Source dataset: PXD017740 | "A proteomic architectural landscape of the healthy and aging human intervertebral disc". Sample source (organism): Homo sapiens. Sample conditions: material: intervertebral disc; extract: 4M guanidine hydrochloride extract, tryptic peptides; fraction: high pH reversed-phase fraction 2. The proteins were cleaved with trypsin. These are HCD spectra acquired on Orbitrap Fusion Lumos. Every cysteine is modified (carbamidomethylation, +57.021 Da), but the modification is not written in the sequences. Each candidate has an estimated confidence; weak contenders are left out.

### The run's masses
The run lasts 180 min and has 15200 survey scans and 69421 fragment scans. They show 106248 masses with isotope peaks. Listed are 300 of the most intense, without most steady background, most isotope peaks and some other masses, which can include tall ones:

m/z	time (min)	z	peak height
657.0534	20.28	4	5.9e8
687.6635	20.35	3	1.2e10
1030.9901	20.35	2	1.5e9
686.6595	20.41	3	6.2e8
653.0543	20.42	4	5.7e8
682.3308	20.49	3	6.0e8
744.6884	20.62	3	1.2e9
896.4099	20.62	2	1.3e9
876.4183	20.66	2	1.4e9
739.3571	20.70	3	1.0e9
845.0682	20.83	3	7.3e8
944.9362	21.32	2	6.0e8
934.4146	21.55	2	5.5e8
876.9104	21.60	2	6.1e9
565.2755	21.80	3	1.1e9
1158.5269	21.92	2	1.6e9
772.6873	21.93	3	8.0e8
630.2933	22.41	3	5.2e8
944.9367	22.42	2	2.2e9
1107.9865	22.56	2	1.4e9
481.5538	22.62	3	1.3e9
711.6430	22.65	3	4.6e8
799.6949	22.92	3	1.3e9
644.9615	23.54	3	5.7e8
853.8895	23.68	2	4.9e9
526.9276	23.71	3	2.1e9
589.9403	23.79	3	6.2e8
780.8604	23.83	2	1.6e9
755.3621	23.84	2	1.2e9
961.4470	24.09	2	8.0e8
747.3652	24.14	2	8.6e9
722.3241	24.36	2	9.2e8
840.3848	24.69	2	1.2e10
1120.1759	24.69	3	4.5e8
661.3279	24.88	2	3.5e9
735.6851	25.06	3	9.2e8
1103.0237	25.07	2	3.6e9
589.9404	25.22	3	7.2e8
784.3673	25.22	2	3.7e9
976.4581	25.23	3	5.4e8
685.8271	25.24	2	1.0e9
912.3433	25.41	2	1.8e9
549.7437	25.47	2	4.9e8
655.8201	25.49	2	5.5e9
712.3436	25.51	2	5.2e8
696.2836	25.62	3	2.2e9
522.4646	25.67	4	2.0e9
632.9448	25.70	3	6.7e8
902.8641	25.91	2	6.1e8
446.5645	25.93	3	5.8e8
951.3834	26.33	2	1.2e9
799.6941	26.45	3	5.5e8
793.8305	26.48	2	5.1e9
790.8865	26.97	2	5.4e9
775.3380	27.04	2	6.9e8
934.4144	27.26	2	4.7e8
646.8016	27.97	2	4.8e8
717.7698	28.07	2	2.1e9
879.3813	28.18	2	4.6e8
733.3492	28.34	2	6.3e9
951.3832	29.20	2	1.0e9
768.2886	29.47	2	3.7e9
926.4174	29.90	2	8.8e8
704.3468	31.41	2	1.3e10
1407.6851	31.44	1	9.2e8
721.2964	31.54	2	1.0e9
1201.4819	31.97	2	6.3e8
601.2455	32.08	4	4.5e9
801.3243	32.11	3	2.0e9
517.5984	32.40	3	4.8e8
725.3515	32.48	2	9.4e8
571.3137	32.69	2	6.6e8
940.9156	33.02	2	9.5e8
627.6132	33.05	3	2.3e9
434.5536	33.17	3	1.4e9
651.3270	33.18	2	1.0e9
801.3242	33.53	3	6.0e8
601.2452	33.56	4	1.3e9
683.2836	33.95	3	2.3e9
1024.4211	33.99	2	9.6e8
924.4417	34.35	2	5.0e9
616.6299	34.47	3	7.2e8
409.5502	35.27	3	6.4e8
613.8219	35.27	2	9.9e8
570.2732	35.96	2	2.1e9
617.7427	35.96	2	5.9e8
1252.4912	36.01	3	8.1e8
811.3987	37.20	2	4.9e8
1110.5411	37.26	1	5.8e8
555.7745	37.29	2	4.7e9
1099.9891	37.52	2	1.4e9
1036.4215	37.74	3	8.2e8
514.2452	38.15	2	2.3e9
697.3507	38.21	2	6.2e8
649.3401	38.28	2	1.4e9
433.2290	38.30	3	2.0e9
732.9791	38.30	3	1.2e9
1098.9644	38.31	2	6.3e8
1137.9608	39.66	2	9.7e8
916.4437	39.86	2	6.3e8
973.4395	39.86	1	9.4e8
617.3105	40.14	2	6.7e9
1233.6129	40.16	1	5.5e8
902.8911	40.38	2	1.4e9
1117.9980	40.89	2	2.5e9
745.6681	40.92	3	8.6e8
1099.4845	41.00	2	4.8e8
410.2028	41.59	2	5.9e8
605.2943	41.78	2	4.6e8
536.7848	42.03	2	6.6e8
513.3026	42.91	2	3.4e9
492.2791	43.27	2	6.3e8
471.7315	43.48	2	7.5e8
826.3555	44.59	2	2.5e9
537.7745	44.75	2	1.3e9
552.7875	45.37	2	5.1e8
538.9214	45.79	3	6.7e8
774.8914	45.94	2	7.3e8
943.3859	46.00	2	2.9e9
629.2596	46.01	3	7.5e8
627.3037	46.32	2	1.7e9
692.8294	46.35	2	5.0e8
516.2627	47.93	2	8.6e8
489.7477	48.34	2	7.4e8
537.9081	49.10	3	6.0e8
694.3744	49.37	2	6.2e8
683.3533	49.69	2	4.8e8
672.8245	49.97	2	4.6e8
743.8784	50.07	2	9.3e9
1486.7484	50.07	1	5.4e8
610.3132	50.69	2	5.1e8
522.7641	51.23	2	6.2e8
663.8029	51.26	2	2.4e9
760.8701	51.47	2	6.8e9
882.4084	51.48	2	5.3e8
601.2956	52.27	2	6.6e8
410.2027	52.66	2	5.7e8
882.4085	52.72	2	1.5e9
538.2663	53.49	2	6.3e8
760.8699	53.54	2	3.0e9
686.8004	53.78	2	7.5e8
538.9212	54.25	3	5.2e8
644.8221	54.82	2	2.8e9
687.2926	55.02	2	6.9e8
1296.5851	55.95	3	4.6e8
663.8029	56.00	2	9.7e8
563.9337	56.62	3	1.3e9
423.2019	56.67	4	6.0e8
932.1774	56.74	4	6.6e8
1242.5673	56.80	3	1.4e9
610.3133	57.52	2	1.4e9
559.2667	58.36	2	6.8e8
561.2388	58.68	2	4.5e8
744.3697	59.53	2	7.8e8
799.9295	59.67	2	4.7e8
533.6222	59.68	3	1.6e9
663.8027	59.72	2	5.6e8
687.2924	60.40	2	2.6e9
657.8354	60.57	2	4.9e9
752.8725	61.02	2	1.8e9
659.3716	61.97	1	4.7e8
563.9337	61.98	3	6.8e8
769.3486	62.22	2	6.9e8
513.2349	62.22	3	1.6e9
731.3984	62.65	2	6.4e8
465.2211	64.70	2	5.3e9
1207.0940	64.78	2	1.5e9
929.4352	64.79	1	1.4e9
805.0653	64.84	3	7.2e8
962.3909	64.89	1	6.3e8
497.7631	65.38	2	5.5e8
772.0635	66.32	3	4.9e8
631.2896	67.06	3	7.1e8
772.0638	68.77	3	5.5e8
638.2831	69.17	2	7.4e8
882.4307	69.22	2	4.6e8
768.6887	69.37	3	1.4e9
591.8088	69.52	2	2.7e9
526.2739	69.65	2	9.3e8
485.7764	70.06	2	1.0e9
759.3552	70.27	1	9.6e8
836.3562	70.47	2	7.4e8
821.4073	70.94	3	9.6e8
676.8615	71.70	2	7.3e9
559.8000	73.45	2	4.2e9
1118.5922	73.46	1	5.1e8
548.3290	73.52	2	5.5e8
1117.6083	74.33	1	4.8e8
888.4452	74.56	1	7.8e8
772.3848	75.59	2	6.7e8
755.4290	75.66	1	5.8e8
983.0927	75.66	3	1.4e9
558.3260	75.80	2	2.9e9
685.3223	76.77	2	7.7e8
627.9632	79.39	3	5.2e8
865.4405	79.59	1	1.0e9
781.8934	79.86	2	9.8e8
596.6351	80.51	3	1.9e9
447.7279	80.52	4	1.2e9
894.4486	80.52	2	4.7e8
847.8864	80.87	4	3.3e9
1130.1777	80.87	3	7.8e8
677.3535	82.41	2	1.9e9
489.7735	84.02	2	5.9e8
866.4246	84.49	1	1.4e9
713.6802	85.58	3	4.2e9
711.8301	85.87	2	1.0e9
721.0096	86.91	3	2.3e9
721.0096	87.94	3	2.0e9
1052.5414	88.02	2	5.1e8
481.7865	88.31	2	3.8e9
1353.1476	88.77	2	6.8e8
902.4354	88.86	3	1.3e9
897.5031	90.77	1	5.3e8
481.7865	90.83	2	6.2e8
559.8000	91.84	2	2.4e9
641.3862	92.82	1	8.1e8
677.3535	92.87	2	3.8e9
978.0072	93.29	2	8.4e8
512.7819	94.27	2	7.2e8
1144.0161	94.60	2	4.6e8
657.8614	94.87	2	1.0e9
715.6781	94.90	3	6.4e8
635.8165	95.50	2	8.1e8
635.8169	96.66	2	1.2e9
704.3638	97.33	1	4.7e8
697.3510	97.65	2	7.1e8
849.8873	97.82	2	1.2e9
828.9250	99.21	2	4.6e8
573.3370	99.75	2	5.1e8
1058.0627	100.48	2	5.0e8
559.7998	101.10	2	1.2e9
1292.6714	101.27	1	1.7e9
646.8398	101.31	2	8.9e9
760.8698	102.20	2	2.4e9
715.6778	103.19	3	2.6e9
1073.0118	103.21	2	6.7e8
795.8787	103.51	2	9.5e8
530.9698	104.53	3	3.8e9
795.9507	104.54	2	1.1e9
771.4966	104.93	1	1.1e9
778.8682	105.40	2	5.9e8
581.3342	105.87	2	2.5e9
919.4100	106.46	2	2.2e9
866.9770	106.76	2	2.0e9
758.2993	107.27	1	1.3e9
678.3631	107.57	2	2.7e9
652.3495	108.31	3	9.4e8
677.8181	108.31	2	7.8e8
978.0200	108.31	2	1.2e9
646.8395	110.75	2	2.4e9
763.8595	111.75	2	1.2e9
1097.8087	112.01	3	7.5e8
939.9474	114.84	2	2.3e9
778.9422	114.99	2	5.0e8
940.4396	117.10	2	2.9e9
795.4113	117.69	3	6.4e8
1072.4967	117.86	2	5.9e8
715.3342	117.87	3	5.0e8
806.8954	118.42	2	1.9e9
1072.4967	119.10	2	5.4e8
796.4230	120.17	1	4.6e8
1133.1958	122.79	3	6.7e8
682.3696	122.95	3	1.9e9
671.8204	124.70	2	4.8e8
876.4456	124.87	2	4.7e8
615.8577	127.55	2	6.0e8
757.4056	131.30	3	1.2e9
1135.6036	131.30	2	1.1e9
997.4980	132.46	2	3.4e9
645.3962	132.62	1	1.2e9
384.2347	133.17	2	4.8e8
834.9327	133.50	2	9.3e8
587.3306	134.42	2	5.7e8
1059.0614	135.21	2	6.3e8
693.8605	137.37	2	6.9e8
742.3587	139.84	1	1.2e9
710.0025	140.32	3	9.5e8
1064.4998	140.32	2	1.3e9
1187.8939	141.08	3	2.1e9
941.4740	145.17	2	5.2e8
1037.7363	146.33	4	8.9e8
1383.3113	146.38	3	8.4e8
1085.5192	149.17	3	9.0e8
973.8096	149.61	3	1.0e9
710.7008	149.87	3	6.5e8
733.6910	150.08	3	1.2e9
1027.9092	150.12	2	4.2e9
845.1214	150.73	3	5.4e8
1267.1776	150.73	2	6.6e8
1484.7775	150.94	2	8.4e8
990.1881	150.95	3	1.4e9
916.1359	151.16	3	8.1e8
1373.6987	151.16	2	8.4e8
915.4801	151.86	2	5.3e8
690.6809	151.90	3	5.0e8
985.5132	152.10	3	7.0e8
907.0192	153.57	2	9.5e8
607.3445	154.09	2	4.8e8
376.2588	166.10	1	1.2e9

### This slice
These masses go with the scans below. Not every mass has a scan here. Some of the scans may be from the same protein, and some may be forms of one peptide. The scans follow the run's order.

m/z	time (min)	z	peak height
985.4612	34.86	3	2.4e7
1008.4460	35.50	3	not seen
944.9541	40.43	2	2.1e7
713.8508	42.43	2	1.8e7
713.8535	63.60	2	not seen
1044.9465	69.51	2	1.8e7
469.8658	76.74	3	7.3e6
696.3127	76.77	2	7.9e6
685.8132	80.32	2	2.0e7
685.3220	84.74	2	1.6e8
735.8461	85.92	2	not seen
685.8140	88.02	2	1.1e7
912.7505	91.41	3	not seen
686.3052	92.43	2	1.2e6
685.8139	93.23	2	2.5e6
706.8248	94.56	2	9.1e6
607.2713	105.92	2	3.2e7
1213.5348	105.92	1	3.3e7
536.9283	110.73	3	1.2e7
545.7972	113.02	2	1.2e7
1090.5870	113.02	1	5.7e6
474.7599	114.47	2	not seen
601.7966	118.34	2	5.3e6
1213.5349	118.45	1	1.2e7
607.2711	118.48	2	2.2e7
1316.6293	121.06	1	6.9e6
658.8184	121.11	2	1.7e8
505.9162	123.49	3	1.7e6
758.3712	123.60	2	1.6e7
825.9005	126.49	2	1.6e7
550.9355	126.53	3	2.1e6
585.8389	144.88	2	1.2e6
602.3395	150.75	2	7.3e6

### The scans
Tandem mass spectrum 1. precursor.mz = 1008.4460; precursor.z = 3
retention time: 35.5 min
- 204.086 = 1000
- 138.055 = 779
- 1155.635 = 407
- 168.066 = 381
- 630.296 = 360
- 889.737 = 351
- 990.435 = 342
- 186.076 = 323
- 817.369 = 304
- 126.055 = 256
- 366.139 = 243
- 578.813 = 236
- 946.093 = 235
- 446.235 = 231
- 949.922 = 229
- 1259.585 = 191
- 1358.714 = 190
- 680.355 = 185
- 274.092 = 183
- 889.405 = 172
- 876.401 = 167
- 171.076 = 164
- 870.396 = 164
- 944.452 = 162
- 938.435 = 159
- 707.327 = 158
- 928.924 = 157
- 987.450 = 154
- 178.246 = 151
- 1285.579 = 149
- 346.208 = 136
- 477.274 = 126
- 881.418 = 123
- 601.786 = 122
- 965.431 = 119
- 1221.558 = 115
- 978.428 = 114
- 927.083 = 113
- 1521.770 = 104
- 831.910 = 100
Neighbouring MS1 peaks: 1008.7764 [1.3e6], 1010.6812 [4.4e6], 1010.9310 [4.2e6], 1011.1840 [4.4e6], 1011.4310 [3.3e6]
Labelled peaks: no ion series assigned
Likeliest peptide: unassigned

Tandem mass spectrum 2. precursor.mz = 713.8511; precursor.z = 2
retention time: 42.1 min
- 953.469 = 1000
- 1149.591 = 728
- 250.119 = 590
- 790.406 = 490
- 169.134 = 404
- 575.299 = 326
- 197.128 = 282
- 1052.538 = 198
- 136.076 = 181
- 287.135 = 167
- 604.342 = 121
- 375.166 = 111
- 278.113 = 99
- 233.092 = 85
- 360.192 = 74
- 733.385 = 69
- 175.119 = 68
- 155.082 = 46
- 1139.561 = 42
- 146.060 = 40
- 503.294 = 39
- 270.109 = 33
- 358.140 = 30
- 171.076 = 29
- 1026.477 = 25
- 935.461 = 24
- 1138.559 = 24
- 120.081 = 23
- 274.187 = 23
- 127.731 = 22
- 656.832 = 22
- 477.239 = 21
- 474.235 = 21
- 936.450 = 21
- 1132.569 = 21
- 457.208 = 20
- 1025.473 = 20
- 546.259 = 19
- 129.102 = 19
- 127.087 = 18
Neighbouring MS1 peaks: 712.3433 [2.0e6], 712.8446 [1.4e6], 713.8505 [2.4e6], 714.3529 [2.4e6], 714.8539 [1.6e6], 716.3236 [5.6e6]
Labelled peaks:
175.119 y1 +R
274.187 y2 +V
503.294 y4 +TQ
604.342 y5 +T
733.385 y6 +E
790.406 y7 +G
953.469 y8 +Y
477.239 y8(2+)
1052.538 y9 +V
1149.591 y10 +P
575.299 y10(2+)
656.832 y11(2+) +Y
278.113 b2 +NY
375.166 b3 +P
474.235 b4 +V
935.461 y8-18
936.450 y8-17
1132.569 y10-17
358.140 b3-17
457.208 b4-17
250.119 a2
169.134 PV-28 internal
197.128 PV internal
360.192 YPV internal
546.259 PVYGE internal
136.076 imm. Y
Likeliest peptide: NYPVYGETTQVR
Posterior probability: 99%
From: Proteoglycan 4 (PRG4, Q92954)

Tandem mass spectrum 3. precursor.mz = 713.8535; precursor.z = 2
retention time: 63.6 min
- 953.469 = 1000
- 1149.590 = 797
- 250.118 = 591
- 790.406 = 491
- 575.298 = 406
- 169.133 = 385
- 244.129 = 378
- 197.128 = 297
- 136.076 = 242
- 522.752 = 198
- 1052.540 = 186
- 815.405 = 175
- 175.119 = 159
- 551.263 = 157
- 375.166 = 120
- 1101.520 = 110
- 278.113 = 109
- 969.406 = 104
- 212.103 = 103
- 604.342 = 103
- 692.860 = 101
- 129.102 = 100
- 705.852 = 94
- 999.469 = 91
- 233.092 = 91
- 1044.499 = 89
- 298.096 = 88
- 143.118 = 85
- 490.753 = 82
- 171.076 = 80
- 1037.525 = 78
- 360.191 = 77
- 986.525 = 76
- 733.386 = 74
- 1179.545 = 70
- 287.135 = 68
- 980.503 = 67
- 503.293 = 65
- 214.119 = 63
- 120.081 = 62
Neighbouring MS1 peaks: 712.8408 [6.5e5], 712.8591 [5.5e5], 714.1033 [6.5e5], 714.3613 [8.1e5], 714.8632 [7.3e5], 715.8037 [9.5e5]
The same precursor as scan 2, but 22 min later. The peaks in common include that scan's y4, y5, y6, y7, y8, y9, y10 and y10(2+).
Labelled peaks:
175.119 y1 +R
503.293 y4 +TQV
604.342 y5 +T
733.386 y6 +E
790.406 y7 +G
953.469 y8 +Y
1052.540 y9 +V
1149.590 y10 +P
575.298 y10(2+)
278.113 b2 +NY
375.166 b3 +P
250.118 a2
169.133 PV-28 internal
197.128 PV internal
360.191 YPV internal
136.076 imm. Y
Likeliest peptide: NYPVYGETTQVR
Posterior probability: 99%
From: Proteoglycan 4 (PRG4, Q92954)

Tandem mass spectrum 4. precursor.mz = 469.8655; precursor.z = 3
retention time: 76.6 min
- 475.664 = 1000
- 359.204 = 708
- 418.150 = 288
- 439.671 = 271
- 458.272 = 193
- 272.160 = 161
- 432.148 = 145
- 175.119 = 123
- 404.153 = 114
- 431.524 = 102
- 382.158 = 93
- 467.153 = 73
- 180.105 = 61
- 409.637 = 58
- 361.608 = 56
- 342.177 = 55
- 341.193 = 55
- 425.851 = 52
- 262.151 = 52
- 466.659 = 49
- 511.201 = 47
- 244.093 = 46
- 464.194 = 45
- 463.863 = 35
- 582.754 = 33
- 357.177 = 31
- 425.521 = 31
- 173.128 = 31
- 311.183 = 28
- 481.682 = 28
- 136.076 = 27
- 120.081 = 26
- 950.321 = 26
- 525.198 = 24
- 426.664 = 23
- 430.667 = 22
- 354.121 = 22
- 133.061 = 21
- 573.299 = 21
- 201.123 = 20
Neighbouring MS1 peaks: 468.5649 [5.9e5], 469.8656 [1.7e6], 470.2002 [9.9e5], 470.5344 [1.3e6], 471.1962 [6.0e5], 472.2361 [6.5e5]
Labelled peaks: no ion series assigned
Likeliest peptide: unknown

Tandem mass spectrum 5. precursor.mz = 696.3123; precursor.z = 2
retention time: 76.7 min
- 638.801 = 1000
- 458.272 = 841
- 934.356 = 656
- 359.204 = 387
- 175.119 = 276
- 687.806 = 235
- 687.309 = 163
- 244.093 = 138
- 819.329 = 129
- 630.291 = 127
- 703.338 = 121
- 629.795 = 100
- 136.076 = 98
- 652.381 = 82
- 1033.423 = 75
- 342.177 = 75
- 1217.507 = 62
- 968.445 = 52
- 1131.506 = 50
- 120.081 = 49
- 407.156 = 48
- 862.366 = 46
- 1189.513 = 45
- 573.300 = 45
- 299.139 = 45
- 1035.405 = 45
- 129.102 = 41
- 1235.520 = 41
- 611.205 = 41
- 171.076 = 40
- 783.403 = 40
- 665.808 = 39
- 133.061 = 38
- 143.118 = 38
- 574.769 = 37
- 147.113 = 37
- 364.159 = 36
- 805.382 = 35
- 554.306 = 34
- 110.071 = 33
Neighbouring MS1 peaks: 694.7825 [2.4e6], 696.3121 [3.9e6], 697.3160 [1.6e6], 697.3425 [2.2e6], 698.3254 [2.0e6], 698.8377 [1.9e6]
Labelled peaks: no ion series assigned
Likeliest peptide: unassigned

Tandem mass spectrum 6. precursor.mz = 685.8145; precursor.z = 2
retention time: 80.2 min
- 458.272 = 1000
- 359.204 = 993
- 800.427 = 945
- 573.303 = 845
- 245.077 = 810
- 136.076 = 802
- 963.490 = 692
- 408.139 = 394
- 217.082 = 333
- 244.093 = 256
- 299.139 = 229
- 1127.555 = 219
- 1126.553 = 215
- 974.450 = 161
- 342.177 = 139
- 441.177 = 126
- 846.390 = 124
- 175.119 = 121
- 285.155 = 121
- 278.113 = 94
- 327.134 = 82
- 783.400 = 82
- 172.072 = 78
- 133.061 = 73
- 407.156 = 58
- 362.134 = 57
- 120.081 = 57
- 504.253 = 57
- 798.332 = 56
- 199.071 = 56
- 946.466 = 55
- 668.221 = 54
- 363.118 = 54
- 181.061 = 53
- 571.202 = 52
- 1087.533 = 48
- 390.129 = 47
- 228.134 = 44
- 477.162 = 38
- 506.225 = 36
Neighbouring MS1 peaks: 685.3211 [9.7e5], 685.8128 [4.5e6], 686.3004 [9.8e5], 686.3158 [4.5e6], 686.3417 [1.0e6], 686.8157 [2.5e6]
Labelled peaks:
175.119 y1 +R
359.204 y3 +PS
458.272 y4 +V
573.303 y5 +D
800.427 y7 +NI
963.490 y8 +Y
1126.553 y9 +Y
245.077 b2 +DQ[Deamidated]
408.139 b3 +Y
571.202 b4 +Y
798.332 b6 +NI
342.177 y3-17
783.400 y7-17
946.466 y8-17
390.129 b3-18
668.221 b5-17
217.082 a2
228.134 NI internal
278.113 YN internal
299.139 YY-28 internal
327.134 YY internal
441.177 YYN internal
506.225 YNID internal
136.076 imm. Y
1127.555 y9 M+1
Likeliest peptide: DQ[Deamidated]YYNIDVPSR
Posterior probability: 98%
From: Proteoglycan 4 (PRG4, Q92954)

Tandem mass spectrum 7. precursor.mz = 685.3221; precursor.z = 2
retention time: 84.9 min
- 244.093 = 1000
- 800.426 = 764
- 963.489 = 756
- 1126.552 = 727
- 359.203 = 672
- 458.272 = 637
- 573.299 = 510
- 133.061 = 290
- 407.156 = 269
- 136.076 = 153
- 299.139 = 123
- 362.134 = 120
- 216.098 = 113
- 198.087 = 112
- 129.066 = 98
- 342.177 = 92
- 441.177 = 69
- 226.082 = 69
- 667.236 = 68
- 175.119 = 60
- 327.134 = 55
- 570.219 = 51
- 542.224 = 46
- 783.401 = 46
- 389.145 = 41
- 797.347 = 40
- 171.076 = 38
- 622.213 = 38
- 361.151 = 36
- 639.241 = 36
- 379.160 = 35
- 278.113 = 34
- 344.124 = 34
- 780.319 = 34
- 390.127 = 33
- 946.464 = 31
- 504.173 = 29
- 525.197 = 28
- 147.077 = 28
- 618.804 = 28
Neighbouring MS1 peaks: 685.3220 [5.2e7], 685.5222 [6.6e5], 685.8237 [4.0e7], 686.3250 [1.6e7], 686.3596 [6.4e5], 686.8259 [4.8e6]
Compared with scan 6, the neutral mass is about 0.98 Da lighter. The peaks in common include that scan's y1, y3, y4, y5, y7, y8 and y9. Shifted by that mass: scan 6's b2 to 244.093, b3 to 407.156, b4 to 570.219, b6 to 797.347.
Labelled peaks:
175.119 y1 +R
359.203 y3 +PS
458.272 y4 +V
573.299 y5 +D
800.426 y7 +NI
963.489 y8 +Y
1126.552 y9 +Y
244.093 b2 +DQ
407.156 b3 +Y
570.219 b4 +Y
797.347 b6 +NI
342.177 y3-17
783.401 y7-17
946.464 y8-17
618.804 y10-18(2+)
226.082 b2-18
389.145 b3-18
390.127 b3-17
667.236 b5-17
780.319 b6-17
216.098 a2
379.160 a3
542.224 a4
278.113 YN internal
299.139 YY-28 internal
327.134 YY internal
441.177 YYN internal
136.076 imm. Y
Likeliest peptide: DQYYNIDVPSR
Posterior probability: 99%
From: Proteoglycan 4 (PRG4, Q92954)

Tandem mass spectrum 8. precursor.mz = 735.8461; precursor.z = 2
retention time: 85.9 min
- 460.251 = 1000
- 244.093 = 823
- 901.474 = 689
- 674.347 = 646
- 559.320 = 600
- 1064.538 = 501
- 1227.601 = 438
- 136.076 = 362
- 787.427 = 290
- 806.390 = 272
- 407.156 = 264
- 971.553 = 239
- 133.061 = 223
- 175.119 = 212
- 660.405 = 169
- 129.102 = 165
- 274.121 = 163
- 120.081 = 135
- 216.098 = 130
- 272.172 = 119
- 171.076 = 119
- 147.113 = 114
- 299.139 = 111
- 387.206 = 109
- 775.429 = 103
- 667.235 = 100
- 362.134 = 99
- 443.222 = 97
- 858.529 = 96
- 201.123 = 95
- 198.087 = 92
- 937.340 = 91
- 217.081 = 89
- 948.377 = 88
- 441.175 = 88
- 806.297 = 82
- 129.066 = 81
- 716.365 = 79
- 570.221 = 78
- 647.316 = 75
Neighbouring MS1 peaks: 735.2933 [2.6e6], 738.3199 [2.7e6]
Compared with scan 7, this peptide measures about 101.05 Da heavier. Shared peaks include scan 7's b2, b3 and b4. Moved by the same mass: that scan's y3 to 460.251 (y4 here), y4 to 559.320 (y5 here), y5 to 674.347 (y6 here), y7 to 901.474 (y8 here), y8 to 1064.538 (y9 here).
Labelled peaks:
460.251 y4
559.320 y5 +V
674.347 y6 +D
787.427 y7 +I
901.474 y8 +N
1064.538 y9 +Y
1227.601 y10 +Y
244.093 b2 +DQ
407.156 b3 +Y
570.221 b4 +Y
443.222 y4-17
667.235 b5-17
216.098 a2
441.175 YYN internal
136.076 imm. Y
Likeliest peptide: DQYYNIDVPSRT
Posterior probability: 99%
From: Proteoglycan 4 (PRG4, Q92954)

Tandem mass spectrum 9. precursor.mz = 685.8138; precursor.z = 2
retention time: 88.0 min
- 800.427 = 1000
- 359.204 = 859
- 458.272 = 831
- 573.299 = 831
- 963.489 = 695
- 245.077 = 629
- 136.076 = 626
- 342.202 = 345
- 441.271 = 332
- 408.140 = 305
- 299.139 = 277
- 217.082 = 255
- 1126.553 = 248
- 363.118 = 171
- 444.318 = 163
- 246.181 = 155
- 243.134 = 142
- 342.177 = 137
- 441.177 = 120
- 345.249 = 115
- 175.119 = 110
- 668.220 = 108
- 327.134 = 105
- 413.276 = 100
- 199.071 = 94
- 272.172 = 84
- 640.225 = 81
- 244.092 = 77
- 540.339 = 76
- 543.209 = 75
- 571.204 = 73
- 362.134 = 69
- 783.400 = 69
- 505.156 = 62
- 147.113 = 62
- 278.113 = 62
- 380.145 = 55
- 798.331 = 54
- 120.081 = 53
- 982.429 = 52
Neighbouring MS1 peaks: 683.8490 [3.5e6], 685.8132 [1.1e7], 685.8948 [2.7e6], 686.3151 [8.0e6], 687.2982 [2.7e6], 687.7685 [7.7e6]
Same precursor as scan 6, but 8 min later. Recurring here: that scan's b6, y1, y3, y4, y5, y7, y8 and y9.
Labelled peaks:
175.119 y1 +R
359.204 y3 +PS
458.272 y4 +V
573.299 y5 +D
800.427 y7 +NI
963.489 y8 +Y
1126.553 y9 +Y
245.077 b2 +DQ[Deamidated]
408.140 b3 +Y
571.204 b4 +Y
798.331 b6 +NI
342.177 y3-17
783.400 y7-17
668.220 b5-17
217.082 a2
380.145 a3
543.209 a4
278.113 YN internal
299.139 YY-28 internal
327.134 YY internal
441.177 YYN internal
136.076 imm. Y
Likeliest peptide: DQ[Deamidated]YYNIDVPSR
Posterior probability: 98%
From: Proteoglycan 4 (PRG4, Q92954)

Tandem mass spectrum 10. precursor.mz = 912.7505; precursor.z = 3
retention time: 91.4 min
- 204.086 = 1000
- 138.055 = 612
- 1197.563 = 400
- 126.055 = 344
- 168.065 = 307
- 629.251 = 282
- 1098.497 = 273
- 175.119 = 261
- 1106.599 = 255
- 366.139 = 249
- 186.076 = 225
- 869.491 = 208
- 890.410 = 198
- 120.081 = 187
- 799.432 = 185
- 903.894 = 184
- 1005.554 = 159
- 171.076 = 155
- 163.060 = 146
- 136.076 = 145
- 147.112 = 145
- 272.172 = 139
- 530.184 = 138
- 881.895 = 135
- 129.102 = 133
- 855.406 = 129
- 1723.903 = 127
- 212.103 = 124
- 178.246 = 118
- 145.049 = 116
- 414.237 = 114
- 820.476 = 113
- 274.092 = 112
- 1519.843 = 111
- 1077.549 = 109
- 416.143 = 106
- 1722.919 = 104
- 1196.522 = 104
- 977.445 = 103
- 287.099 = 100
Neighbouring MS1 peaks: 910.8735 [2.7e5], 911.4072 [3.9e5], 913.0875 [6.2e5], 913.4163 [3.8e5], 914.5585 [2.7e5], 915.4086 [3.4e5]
Labelled peaks:
175.119 y1 +R
820.476 y7
1005.554 y9 +GQ
1106.599 y10 +T
414.237 b4
138.055 HexNAc fragment oxonium
168.065 HexNAc-2H2O oxonium
186.076 HexNAc-H2O oxonium
204.086 HexNAc oxonium
366.139 HexHexNAc oxonium
1519.843 Y0
1722.919 Y1
120.081 imm. F
Likeliest peptide: SIN[Glycan:HexNAc2Hex5]VTGQGFSLIQR
Posterior probability: 90%
From: Plexin-B2 (PLXNB2, O15031)

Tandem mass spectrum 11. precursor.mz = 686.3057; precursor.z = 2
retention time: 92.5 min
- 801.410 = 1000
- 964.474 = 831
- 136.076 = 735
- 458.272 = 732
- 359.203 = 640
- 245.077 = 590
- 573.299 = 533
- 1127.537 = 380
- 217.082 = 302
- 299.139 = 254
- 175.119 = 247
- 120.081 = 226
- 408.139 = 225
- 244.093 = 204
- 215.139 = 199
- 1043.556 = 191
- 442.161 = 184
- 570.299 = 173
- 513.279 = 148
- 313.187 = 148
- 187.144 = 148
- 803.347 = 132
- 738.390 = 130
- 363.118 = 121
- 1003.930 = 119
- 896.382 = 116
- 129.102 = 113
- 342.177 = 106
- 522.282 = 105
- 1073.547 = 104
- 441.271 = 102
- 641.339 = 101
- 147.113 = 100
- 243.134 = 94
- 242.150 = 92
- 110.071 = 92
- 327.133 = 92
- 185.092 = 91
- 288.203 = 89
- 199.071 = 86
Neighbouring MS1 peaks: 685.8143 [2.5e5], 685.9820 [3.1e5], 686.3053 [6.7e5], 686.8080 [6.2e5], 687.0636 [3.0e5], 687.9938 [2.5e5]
Relative to scan 6, this peptide measures about 0.98 Da heavier. The peaks in common include that scan's b2, b3, y1, y3, y4 and y5. Moved by the same mass: that scan's y7 to 801.410, y8 to 964.474, y9 to 1127.537.
Labelled peaks:
175.119 y1 +R
359.203 y3 +PS
458.272 y4 +V
573.299 y5 +D
801.410 y7 +N[Deamidated]I
964.474 y8 +Y
1127.537 y9 +Y
245.077 b2 +DQ[Deamidated]
408.139 b3 +Y
342.177 y3-17
217.082 a2
185.092 PS internal
299.139 YY-28 internal
327.133 YY internal
442.161 YYN[Deamidated] internal
136.076 imm. Y
Likeliest peptide: DQ[Deamidated]YYN[Deamidated]IDVPSR
Posterior probability: 98%
From: Proteoglycan 4 (PRG4, Q92954)

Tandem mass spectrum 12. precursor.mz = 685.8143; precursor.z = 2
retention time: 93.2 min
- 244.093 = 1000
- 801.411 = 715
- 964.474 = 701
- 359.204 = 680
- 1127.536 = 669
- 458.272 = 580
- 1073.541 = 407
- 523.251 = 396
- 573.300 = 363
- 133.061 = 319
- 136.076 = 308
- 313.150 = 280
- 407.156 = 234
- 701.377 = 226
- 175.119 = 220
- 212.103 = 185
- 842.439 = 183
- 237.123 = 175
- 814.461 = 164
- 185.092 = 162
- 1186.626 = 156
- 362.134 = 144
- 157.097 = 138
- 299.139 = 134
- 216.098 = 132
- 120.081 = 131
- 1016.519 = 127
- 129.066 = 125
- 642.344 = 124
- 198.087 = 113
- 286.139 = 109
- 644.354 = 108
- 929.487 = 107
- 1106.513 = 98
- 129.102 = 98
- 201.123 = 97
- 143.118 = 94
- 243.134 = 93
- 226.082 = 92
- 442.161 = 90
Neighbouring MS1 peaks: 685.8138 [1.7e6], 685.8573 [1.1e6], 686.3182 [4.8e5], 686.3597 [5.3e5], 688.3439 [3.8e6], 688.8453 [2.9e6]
Same precursor as scan 6, but 13 min later. A modification may sit on another residue here, which would move the fragments between the two sites. Recurring here: that scan's y1, y3, y4 and y5.
Labelled peaks:
175.119 y1 +R
359.204 y3 +PS
458.272 y4 +V
573.300 y5 +D
801.411 y7 +N[Deamidated]I
964.474 y8 +Y
1127.536 y9 +Y
244.093 b2 +DQ
407.156 b3 +Y
226.082 b2-18
216.098 a2
157.097 PS-28 internal
185.092 PS internal
442.161 YYN[Deamidated] internal
136.076 imm. Y
Likeliest peptide: DQYYN[Deamidated]IDVPSR
Posterior probability: 95%
From: Proteoglycan 4 (PRG4, Q92954)

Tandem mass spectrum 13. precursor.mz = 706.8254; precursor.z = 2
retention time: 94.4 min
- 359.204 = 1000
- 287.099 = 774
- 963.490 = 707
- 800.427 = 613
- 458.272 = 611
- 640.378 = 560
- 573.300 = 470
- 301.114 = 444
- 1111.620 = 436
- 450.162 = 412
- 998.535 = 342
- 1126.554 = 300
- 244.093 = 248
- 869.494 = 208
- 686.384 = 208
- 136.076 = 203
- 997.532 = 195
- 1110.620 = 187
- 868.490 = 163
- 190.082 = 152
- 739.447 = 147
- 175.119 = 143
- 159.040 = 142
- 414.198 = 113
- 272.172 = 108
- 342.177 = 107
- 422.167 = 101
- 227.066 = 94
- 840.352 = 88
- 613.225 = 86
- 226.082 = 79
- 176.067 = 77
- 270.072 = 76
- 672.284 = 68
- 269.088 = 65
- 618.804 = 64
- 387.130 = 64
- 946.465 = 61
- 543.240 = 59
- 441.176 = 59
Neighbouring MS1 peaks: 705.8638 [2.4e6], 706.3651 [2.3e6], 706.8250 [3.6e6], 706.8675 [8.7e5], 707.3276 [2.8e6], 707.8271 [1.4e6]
Compared with scan 7, the neutral mass is about 43.01 Da heavier. The peaks in common include that scan's y1, y3, y4, y5, y7, y8 and y9. Shifted by that mass: that scan's b2 to 287.099, b3 to 450.162, b4 to 613.225, b6 to 840.352.
Labelled peaks:
175.119 y1 +R
359.204 y3 +PS
458.272 y4 +V
573.300 y5 +D
686.384 y6 +I
800.427 y7 +N
963.490 y8 +Y
1126.554 y9 +Y
159.040 b1 +[Carbamyl]-D
287.099 b2 +Q
450.162 b3 +Y
613.225 b4 +Y
840.352 b6 +NI
342.177 y3-17
946.465 y8-17
618.804 y10-18(2+)
269.088 b2-18
270.072 b2-17
422.167 a3
441.176 YYN internal
136.076 imm. Y
Likeliest peptide: [Carbamyl]-DQYYNIDVPSR
Posterior probability: 90%
From: Proteoglycan 4 (PRG4, Q92954)

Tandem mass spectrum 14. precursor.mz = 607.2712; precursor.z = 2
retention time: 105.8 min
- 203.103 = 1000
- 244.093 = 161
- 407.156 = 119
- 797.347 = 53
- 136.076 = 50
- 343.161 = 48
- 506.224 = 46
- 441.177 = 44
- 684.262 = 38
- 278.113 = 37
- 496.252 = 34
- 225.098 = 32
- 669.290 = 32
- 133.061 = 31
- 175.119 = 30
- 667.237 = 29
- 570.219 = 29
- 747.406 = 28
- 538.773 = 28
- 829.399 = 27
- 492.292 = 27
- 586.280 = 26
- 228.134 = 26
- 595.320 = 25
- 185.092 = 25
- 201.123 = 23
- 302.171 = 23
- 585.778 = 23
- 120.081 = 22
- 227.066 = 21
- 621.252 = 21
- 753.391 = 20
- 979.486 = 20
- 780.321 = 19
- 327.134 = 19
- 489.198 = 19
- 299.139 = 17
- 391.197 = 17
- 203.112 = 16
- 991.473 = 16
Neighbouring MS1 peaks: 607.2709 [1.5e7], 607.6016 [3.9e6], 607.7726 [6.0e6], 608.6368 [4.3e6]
Relative to scan 7, this peptide measures about 156.10 Da lighter. Recurring here: that scan's b2, b3, b4 and b6. Shifted by that mass: scan 7's y3 to 203.103 (y2 here), y4 to 302.171 (y3 here).
Labelled peaks:
203.103 y2 +PS
302.171 y3 +V
244.093 b2 +DQ
407.156 b3 +Y
570.219 b4 +Y
684.262 b5 +N
797.347 b6 +I
185.092 y2-18
227.066 b2-17
667.237 b5-17
780.321 b6-17
228.134 NI internal
278.113 YN internal
299.139 YY-28 internal
327.134 YY internal
343.161 NID internal
391.197 YNI internal
441.177 YYN internal
506.224 YNID internal
136.076 imm. Y
Likeliest peptide: DQYYNIDVPS
Posterior probability: 99%
From: Proteoglycan 4 (PRG4, Q92954)

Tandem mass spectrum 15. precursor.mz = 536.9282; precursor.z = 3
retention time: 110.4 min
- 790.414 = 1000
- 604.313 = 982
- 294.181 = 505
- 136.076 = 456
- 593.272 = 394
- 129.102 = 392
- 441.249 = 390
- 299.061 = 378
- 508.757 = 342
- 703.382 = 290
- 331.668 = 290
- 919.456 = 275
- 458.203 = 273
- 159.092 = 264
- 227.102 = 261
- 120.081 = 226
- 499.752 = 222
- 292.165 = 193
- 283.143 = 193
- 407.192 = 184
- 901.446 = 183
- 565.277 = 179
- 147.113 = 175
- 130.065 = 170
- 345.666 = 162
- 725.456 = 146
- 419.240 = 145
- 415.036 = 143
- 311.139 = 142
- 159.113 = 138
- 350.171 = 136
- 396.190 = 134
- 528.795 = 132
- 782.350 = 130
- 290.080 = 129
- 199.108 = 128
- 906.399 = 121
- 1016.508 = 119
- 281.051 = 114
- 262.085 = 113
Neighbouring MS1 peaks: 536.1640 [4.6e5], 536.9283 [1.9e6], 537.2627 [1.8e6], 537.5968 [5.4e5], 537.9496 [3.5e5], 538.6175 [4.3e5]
Labelled peaks:
147.113 y1 +K
294.181 y2 +F
441.249 y3 +F
604.313 y4 +Y
703.382 y5 +V
790.414 y6 +S
919.456 y7 +E
1016.508 y8 +P
508.757 y8(2+)
292.165 b2 +YK
407.192 b3 +N[Deamidated]
593.272 b4 +W
345.666 b5(2+) +P
906.399 b7 +ES
129.102 y1-18
901.446 y7-18
499.752 y8-18(2+)
565.277 a4
199.108 PE-28 internal
227.102 PE internal
283.143 YF-28 internal
311.139 YF internal
350.171 SVY internal
120.081 imm. F
136.076 imm. Y
159.092 imm. W
Likeliest peptide: YKN[Deamidated]WPESVYFFK
Posterior probability: 99%
From: Proteoglycan 4 (PRG4, Q92954)

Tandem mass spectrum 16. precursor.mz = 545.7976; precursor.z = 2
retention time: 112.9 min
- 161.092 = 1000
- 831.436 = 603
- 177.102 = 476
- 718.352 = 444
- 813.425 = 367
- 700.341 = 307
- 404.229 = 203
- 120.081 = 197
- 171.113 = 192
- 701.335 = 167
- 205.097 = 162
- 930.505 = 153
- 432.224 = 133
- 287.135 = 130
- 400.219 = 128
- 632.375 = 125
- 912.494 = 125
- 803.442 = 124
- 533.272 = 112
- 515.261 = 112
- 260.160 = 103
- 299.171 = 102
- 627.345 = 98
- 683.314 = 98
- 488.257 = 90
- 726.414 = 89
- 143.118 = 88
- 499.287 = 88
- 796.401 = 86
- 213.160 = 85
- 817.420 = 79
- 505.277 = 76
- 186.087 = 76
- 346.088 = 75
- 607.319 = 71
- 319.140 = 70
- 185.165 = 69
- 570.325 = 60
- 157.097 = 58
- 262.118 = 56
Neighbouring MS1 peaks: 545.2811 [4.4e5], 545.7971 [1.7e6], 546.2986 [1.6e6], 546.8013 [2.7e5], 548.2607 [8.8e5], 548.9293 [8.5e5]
Labelled peaks:
161.092 y2 +AA
260.160 y3 +V
205.097 b2 +GF
262.118 b3 +G
319.140 b4 +G
432.224 b5 +L
533.272 b6 +T
718.352 b8 +GQ
831.436 b9 +I
930.505 b10 +V
515.261 b6-18
700.341 b8-18
813.425 b9-18
912.494 b10-18
177.102 a2
404.229 a5
505.277 a6
803.442 a9
143.118 GL-28 internal
171.113 GL internal
185.165 IV-28 internal
186.087 GQ internal
213.160 IV internal
287.135 TGQ internal
299.171 GQI internal
400.219 LTGQ internal
120.081 imm. F
Likeliest peptide: GFGGLTGQIVAA
Posterior probability: 99%
From: Proteoglycan 4 (PRG4, Q92954)

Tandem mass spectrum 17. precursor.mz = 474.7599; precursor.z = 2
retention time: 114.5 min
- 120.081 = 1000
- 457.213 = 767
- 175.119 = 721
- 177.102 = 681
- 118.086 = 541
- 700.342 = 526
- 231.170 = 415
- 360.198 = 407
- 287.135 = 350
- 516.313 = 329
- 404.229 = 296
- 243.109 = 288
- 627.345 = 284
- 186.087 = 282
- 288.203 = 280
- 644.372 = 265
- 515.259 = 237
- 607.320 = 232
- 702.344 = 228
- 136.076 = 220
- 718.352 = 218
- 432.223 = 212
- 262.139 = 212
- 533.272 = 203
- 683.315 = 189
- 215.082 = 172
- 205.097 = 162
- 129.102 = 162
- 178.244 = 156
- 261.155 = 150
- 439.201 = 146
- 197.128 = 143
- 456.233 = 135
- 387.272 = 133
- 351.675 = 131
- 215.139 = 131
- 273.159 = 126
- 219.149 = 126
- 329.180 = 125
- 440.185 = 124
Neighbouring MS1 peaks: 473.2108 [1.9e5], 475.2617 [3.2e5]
Relative to scan 16, the neutral mass is about 142.08 Da lighter. Shared peaks include scan 16's b2, b5, b6 and b8. Moved by the same mass: that scan's y3 to 118.086 (y1 here).
Labelled peaks:
118.086 y1 +V
231.170 y2 +I
205.097 b2 +GF
432.223 b5 +GGL
533.272 b6 +T
718.352 b8 +GQ
515.259 b6-18
700.342 b8-18
177.102 a2
404.229 a5
287.135 TGQ internal
329.180 GGLT internal
120.081 imm. F
Likeliest peptide: GFGGLTGQIV
Posterior probability: 99%
From: Proteoglycan 4 (PRG4, Q92954)

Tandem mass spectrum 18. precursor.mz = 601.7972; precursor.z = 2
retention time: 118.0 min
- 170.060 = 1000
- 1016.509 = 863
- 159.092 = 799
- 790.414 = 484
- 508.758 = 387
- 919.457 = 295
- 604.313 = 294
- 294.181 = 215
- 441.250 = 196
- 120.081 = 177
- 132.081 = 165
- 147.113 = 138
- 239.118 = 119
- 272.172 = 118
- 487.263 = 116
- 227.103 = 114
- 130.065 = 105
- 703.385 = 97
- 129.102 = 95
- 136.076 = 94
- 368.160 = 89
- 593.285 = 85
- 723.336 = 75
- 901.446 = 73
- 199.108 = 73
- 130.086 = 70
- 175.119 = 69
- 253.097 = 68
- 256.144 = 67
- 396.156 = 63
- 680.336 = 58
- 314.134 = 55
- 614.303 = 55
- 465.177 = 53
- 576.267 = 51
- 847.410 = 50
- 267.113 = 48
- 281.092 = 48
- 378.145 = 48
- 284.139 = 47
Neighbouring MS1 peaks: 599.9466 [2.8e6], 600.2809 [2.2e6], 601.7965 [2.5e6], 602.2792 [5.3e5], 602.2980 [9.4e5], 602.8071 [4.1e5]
Against scan 15, this peptide measures about 406.18 Da lighter. Shared peaks include that scan's y2, y3, y4, y5, y6, y7, y8 and y8(2+).
Labelled peaks:
147.113 y1 +K
294.181 y2 +F
441.250 y3 +F
604.313 y4 +Y
703.385 y5 +V
790.414 y6 +S
919.457 y7 +E
1016.509 y8 +P
508.758 y8(2+)
284.139 b2 +WP
129.102 y1-18
130.086 y1-17
901.446 y7-18
256.144 a2
593.285 precursor-17(2+)
199.108 PE-28 internal
227.103 PE internal
314.134 PES internal
576.267 PESVY internal
723.336 PESVYF internal
120.081 imm. F
136.076 imm. Y
159.092 imm. W
Likeliest peptide: WPESVYFFK
Posterior probability: 99%
From: Proteoglycan 4 (PRG4, Q92954)

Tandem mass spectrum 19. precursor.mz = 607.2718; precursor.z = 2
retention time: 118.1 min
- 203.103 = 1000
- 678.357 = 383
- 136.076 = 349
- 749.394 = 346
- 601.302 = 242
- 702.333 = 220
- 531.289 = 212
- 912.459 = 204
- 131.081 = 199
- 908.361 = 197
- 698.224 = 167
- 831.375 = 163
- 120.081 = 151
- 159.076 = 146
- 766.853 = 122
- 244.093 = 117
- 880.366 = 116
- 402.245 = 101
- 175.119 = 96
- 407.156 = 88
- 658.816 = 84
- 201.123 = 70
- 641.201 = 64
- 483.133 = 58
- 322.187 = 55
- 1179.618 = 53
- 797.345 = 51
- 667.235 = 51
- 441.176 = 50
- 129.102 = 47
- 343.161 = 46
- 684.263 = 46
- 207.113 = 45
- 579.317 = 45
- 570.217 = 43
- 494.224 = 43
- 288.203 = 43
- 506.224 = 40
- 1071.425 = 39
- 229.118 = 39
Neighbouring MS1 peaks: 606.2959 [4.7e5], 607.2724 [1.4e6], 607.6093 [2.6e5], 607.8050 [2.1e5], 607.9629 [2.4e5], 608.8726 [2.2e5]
The same precursor as scan 14, but 12 min later. The peaks in common include scan 14's b2, b3, b4, b5, b6 and y2.
Labelled peaks:
203.103 y2 +PS
244.093 b2 +DQ
407.156 b3 +Y
570.217 b4 +Y
684.263 b5 +N
797.345 b6 +I
667.235 b5-17
343.161 NID internal
441.176 YYN internal
506.224 YNID internal
136.076 imm. Y
Likeliest peptide: DQYYNIDVPS
Posterior probability: 99%
From: Proteoglycan 4 (PRG4, Q92954)

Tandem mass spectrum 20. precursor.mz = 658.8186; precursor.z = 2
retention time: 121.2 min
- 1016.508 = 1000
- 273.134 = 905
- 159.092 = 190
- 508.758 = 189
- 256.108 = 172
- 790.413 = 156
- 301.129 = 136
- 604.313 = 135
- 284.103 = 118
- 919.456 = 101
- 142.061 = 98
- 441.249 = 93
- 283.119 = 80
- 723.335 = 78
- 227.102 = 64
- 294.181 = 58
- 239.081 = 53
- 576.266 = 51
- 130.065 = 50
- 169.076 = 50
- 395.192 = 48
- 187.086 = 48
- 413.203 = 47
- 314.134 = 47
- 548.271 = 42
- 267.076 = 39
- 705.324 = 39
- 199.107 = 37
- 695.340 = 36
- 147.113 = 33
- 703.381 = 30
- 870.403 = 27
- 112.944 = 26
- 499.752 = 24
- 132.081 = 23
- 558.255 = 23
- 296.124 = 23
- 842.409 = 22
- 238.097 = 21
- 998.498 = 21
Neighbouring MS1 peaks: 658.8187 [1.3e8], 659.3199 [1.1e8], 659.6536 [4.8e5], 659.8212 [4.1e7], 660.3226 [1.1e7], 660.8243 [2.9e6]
Against scan 18, this peptide measures about 114.04 Da heavier. Shared peaks include scan 18's y2, y3, y4, y5, y6, y7, y8 and y8(2+).
Labelled peaks:
147.113 y1 +K
294.181 y2 +F
441.249 y3 +F
604.313 y4 +Y
703.381 y5 +V
790.413 y6 +S
919.456 y7 +E
1016.508 y8 +P
508.758 y8(2+)
301.129 b2 +NW
998.498 y8-18
499.752 y8-18(2+)
283.119 b2-18
284.103 b2-17
273.134 a2
199.107 PE-28 internal
227.102 PE internal
296.124 PES-18 internal
314.134 PES internal
413.203 PESV internal
576.266 PESVY internal
723.335 PESVYF internal
159.092 imm. W
Likeliest peptide: NWPESVYFFK
Posterior probability: 99%
From: Proteoglycan 4 (PRG4, Q92954)

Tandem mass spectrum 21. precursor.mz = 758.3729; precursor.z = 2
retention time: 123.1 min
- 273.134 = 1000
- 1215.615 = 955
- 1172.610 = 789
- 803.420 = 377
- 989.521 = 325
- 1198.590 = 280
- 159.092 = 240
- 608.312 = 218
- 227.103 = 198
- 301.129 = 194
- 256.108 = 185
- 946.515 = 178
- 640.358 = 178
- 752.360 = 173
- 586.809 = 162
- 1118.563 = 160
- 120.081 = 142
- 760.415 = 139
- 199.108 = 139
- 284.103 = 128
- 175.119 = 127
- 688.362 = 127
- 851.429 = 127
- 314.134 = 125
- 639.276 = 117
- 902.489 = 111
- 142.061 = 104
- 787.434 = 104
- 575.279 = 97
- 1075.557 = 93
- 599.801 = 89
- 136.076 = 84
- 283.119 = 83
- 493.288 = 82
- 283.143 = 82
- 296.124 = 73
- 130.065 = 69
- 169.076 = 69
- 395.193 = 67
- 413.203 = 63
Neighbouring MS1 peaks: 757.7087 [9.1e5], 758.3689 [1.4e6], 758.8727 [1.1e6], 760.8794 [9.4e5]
Relative to scan 20, this peptide measures about 199.11 Da heavier. Recurring here: that scan's b2. Moved by the same mass: scan 20's y2 to 493.288 (y3 here), y3 to 640.358 (y4 here), y4 to 803.420 (y5 here), y5 to 902.489 (y6 here), y6 to 989.521 (y7 here).
Labelled peaks:
175.119 y1 +R
493.288 y3 +FK[Carbamyl]
640.358 y4 +F
803.420 y5 +Y
902.489 y6 +V
989.521 y7 +S
1118.563 y8 +E
1215.615 y9 +P
608.312 y9(2+)
301.129 b2 +NW
1198.590 y9-17
599.801 y9-17(2+)
283.119 b2-18
284.103 b2-17
273.134 a2
199.108 PE-28 internal
227.103 PE internal
296.124 PES-18 internal
314.134 PES internal
413.203 PESV internal
120.081 imm. F
136.076 imm. Y
159.092 imm. W
Likeliest peptide: NWPESVYFFK[Carbamyl]R
Posterior probability: 90%
From: Proteoglycan 4 (PRG4, Q92954)

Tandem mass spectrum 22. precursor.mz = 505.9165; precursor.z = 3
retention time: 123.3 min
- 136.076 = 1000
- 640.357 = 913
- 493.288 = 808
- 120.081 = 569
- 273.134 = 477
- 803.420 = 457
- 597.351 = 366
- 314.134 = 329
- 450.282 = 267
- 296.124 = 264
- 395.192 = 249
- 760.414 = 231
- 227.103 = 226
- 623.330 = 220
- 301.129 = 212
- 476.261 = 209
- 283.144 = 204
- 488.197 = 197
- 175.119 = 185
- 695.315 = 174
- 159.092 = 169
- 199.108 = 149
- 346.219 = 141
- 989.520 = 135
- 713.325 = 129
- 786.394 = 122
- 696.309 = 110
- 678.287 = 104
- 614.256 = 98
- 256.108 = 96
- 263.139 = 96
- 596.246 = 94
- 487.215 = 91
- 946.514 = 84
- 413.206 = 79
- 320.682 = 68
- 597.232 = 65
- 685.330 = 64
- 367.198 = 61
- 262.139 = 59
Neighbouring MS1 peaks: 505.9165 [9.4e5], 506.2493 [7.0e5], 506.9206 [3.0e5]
Same neutral mass as scan 21, in a different charge state and at about the same time. The peaks in common include scan 21's b2, y1, y3, y4, y5 and y7.
Labelled peaks:
175.119 y1 +R
346.219 y2 +K[Carbamyl]
493.288 y3 +F
640.357 y4 +F
320.682 y4(2+)
803.420 y5 +Y
989.520 y7 +SV
301.129 b2 +NW
614.256 b5 +PES
713.325 b6 +V
476.261 y3-17
623.330 y4-17
786.394 y5-17
596.246 b5-18
597.232 b5-17
695.315 b6-18
273.134 a2
685.330 a6
199.108 PE-28 internal
227.103 PE internal
263.139 VY internal
296.124 PES-18 internal
314.134 PES internal
413.206 PESV internal
120.081 imm. F
136.076 imm. Y
159.092 imm. W
Likeliest peptide: NWPESVYFFK[Carbamyl]R
Posterior probability: 90%
From: Proteoglycan 4 (PRG4, Q92954)

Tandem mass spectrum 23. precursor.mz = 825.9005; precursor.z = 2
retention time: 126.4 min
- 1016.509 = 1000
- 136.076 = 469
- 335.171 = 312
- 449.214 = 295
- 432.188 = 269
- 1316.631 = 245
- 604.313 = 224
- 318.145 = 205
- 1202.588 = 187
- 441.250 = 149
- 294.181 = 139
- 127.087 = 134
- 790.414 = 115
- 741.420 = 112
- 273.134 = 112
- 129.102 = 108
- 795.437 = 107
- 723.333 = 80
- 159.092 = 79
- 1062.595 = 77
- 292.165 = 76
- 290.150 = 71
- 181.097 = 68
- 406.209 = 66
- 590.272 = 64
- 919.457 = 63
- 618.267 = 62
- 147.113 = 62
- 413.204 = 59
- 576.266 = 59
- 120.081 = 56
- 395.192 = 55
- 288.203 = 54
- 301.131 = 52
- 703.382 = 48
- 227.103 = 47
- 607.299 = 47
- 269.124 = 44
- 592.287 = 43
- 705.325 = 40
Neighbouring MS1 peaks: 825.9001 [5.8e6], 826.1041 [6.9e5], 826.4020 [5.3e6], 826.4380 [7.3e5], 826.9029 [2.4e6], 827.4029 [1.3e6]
Compared with scan 15, this peptide measures about 42.02 Da heavier. The peaks in common include that scan's y1, y2, y3, y4, y5, y6, y7 and y8. Moved by the same mass: that scan's b3 to 449.214.
Labelled peaks:
147.113 y1 +K
294.181 y2 +F
441.250 y3 +F
604.313 y4 +Y
703.382 y5 +V
790.414 y6 +S
919.457 y7 +E
1016.509 y8 +P
1202.588 y9 +W
1316.631 y10 +N
335.171 b2 +YK[Carbamyl]
449.214 b3 +N
129.102 y1-18
318.145 b2-17
432.188 b3-17
618.267 b4-17
227.103 PE internal
273.134 NW-28 internal
301.131 NW internal
413.204 PESV internal
576.266 PESVY internal
723.333 PESVYF internal
120.081 imm. F
136.076 imm. Y
159.092 imm. W
Likeliest peptide: YK[Carbamyl]NWPESVYFFK
Posterior probability: 70%
Other possibilities: [Carbamyl]-YKNWPESVYFFK, probability 20%
From: Proteoglycan 4 (PRG4, Q92954)

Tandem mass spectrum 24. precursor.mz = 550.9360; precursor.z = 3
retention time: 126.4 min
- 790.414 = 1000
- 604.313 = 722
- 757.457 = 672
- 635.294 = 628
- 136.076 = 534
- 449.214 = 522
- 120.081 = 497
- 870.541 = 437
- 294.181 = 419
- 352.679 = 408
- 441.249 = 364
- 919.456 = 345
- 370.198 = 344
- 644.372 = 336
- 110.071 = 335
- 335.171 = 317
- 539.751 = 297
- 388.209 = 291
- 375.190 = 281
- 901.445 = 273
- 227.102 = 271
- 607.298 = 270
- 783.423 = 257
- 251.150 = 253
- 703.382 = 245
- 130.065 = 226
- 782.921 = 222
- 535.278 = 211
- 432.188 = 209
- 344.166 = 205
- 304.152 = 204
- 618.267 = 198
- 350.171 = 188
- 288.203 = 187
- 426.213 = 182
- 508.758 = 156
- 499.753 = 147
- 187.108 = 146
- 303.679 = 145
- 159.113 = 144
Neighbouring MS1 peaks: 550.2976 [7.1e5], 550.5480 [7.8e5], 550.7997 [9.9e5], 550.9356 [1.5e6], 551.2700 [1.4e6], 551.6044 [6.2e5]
Against scan 15, this peptide measures about 42.02 Da heavier. Recurring here: that scan's y2, y3, y4, y5, y6, y7 and y8(2+). Shifted by that mass: scan 15's b3 to 449.214, b4 to 635.294.
Labelled peaks:
294.181 y2 +FK
441.249 y3 +F
604.313 y4 +Y
703.382 y5 +V
790.414 y6 +S
919.456 y7 +E
508.758 y8(2+) +P
335.171 b2 +YK[Carbamyl]
449.214 b3 +N
635.294 b4 +W
901.445 y7-18
499.753 y8-18(2+)
432.188 b3-17
618.267 b4-17
607.298 a4
159.113 SV-28 internal
187.108 SV internal
227.102 PE internal
350.171 SVY internal
120.081 imm. F
136.076 imm. Y
Likeliest peptide: YK[Carbamyl]NWPESVYFFK
Posterior probability: 50%
Other possibilities: [Carbamyl]-YKNWPESVYFFK, probability 35%
From: Proteoglycan 4 (PRG4, Q92954)

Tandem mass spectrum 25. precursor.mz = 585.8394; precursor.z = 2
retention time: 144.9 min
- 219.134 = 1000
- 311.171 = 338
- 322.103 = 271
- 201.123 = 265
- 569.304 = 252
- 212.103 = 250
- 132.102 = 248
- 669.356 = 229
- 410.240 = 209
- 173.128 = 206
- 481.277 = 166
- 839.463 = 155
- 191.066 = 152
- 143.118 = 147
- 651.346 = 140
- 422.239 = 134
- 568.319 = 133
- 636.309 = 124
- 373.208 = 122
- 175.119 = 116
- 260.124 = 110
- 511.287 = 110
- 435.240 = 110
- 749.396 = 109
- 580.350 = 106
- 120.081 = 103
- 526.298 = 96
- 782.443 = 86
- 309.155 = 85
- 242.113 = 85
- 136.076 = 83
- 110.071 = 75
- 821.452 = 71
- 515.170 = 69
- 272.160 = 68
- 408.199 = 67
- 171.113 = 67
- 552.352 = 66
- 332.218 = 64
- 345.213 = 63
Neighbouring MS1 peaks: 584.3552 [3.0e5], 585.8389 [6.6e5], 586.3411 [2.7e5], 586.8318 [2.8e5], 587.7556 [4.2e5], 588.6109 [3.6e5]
Labelled peaks:
132.102 y1 +L
219.134 y2 +S
332.218 y3 +I
171.113 b2 +GL
481.277 b5 +PNV
580.350 b6 +V
839.463 b9 +TSA
201.123 y2-18
821.452 b9-18
143.118 a2
552.352 a6
242.113 TSA-18 internal
260.124 TSA internal
272.160 SAI internal
311.171 PNV internal
373.208 TSAI internal
410.240 PNVV internal
511.287 PNVVT internal
Likeliest peptide: GLPNVVTSAISL
Posterior probability: 99%
From: Proteoglycan 4 (PRG4, Q92954)

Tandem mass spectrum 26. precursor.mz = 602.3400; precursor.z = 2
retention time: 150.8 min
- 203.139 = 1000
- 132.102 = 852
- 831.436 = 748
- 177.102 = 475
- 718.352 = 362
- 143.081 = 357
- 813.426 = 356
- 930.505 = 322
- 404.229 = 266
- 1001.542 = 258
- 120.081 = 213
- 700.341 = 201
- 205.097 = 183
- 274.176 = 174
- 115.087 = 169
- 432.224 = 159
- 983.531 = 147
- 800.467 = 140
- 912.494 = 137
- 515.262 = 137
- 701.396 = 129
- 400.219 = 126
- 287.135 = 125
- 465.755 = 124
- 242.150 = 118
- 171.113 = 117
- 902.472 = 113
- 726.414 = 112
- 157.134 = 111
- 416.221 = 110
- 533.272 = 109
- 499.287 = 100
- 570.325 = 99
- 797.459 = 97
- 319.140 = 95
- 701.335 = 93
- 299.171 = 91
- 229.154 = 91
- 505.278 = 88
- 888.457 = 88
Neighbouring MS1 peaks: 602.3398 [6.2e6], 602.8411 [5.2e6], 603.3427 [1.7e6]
Against scan 16, the neutral mass is about 113.08 Da heavier. Shared peaks include scan 16's b2, b4, b5, b6, b8, b9 and b10. Shifted by that mass: scan 16's y2 to 274.176 (y3 here).
Labelled peaks:
132.102 y1 +L
203.139 y2 +A
274.176 y3 +A
205.097 b2 +GF
319.140 b4 +GG
432.224 b5 +L
533.272 b6 +T
718.352 b8 +GQ
831.436 b9 +I
930.505 b10 +V
1001.542 b11 +A
515.262 b6-18
700.341 b8-18
813.426 b9-18
912.494 b10-18
983.531 b11-18
177.102 a2
404.229 a5
505.278 a6
115.087 AA-28 internal
143.081 AA internal
171.113 GL internal
242.150 QI internal
287.135 TGQ internal
299.171 GQI internal
400.219 LTGQ internal
120.081 imm. F
Likeliest peptide: GFGGLTGQIVAAL
Posterior probability: 99%
From: Proteoglycan 4 (PRG4, Q92954)

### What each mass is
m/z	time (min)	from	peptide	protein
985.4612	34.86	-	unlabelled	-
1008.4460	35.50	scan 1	unlabelled	-
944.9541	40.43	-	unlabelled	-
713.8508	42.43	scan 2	NYPVYGETTQVR	PRG4
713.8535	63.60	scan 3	NYPVYGETTQVR	PRG4
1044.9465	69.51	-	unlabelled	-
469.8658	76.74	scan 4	unlabelled	-
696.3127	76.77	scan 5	unlabelled	-
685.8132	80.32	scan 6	DQ[Deamidated]YYNIDVPSR	PRG4
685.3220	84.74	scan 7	DQYYNIDVPSR	PRG4
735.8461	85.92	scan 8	DQYYNIDVPSRT	PRG4
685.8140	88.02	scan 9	DQ[Deamidated]YYNIDVPSR	PRG4
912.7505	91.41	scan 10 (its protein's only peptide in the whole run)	SIN[Glycan:HexNAc2Hex5]VTGQGFSLIQR	PLXNB2 (rests on one peptide)
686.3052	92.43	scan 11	DQ[Deamidated]YYN[Deamidated]IDVPSR	PRG4
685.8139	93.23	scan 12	DQYYN[Deamidated]IDVPSR	PRG4
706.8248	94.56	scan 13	[Carbamyl]-DQYYNIDVPSR	PRG4
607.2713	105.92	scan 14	DQYYNIDVPS	PRG4
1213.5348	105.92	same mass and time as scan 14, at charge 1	DQYYNIDVPS	PRG4
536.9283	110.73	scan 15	YKN[Deamidated]WPESVYFFK	PRG4
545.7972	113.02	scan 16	GFGGLTGQIVAA	PRG4
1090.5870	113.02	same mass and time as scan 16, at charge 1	GFGGLTGQIVAA	PRG4
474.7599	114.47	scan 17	GFGGLTGQIV	PRG4
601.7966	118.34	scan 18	WPESVYFFK	PRG4
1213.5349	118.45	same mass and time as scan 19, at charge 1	DQYYNIDVPS	PRG4
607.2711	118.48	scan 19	DQYYNIDVPS	PRG4
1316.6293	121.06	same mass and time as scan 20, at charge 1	NWPESVYFFK	PRG4
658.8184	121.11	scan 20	NWPESVYFFK	PRG4
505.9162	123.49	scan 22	NWPESVYFFK[Carbamyl]R	PRG4
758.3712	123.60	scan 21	NWPESVYFFK[Carbamyl]R	PRG4
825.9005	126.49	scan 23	YK[Carbamyl]NWPESVYFFK (site uncertain)	PRG4
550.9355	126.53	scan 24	YK[Carbamyl]NWPESVYFFK (site uncertain)	PRG4
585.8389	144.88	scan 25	GLPNVVTSAISL	PRG4
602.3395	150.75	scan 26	GFGGLTGQIVAAL	PRG4

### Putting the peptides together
- Scans 2, 3, 6, 7, 8, 9, 11, 12, 13, 14, 15, 16, 17, 18, 19, 20, 21, 22, 23, 24, 25 and 26: 12 peptides of Proteoglycan 4 (PRG4, Q92954). These scans cover residues 1235-1247, 1252-1264, 1289-1300, 1345-1356 and 1373-1384 of its 1404 residues.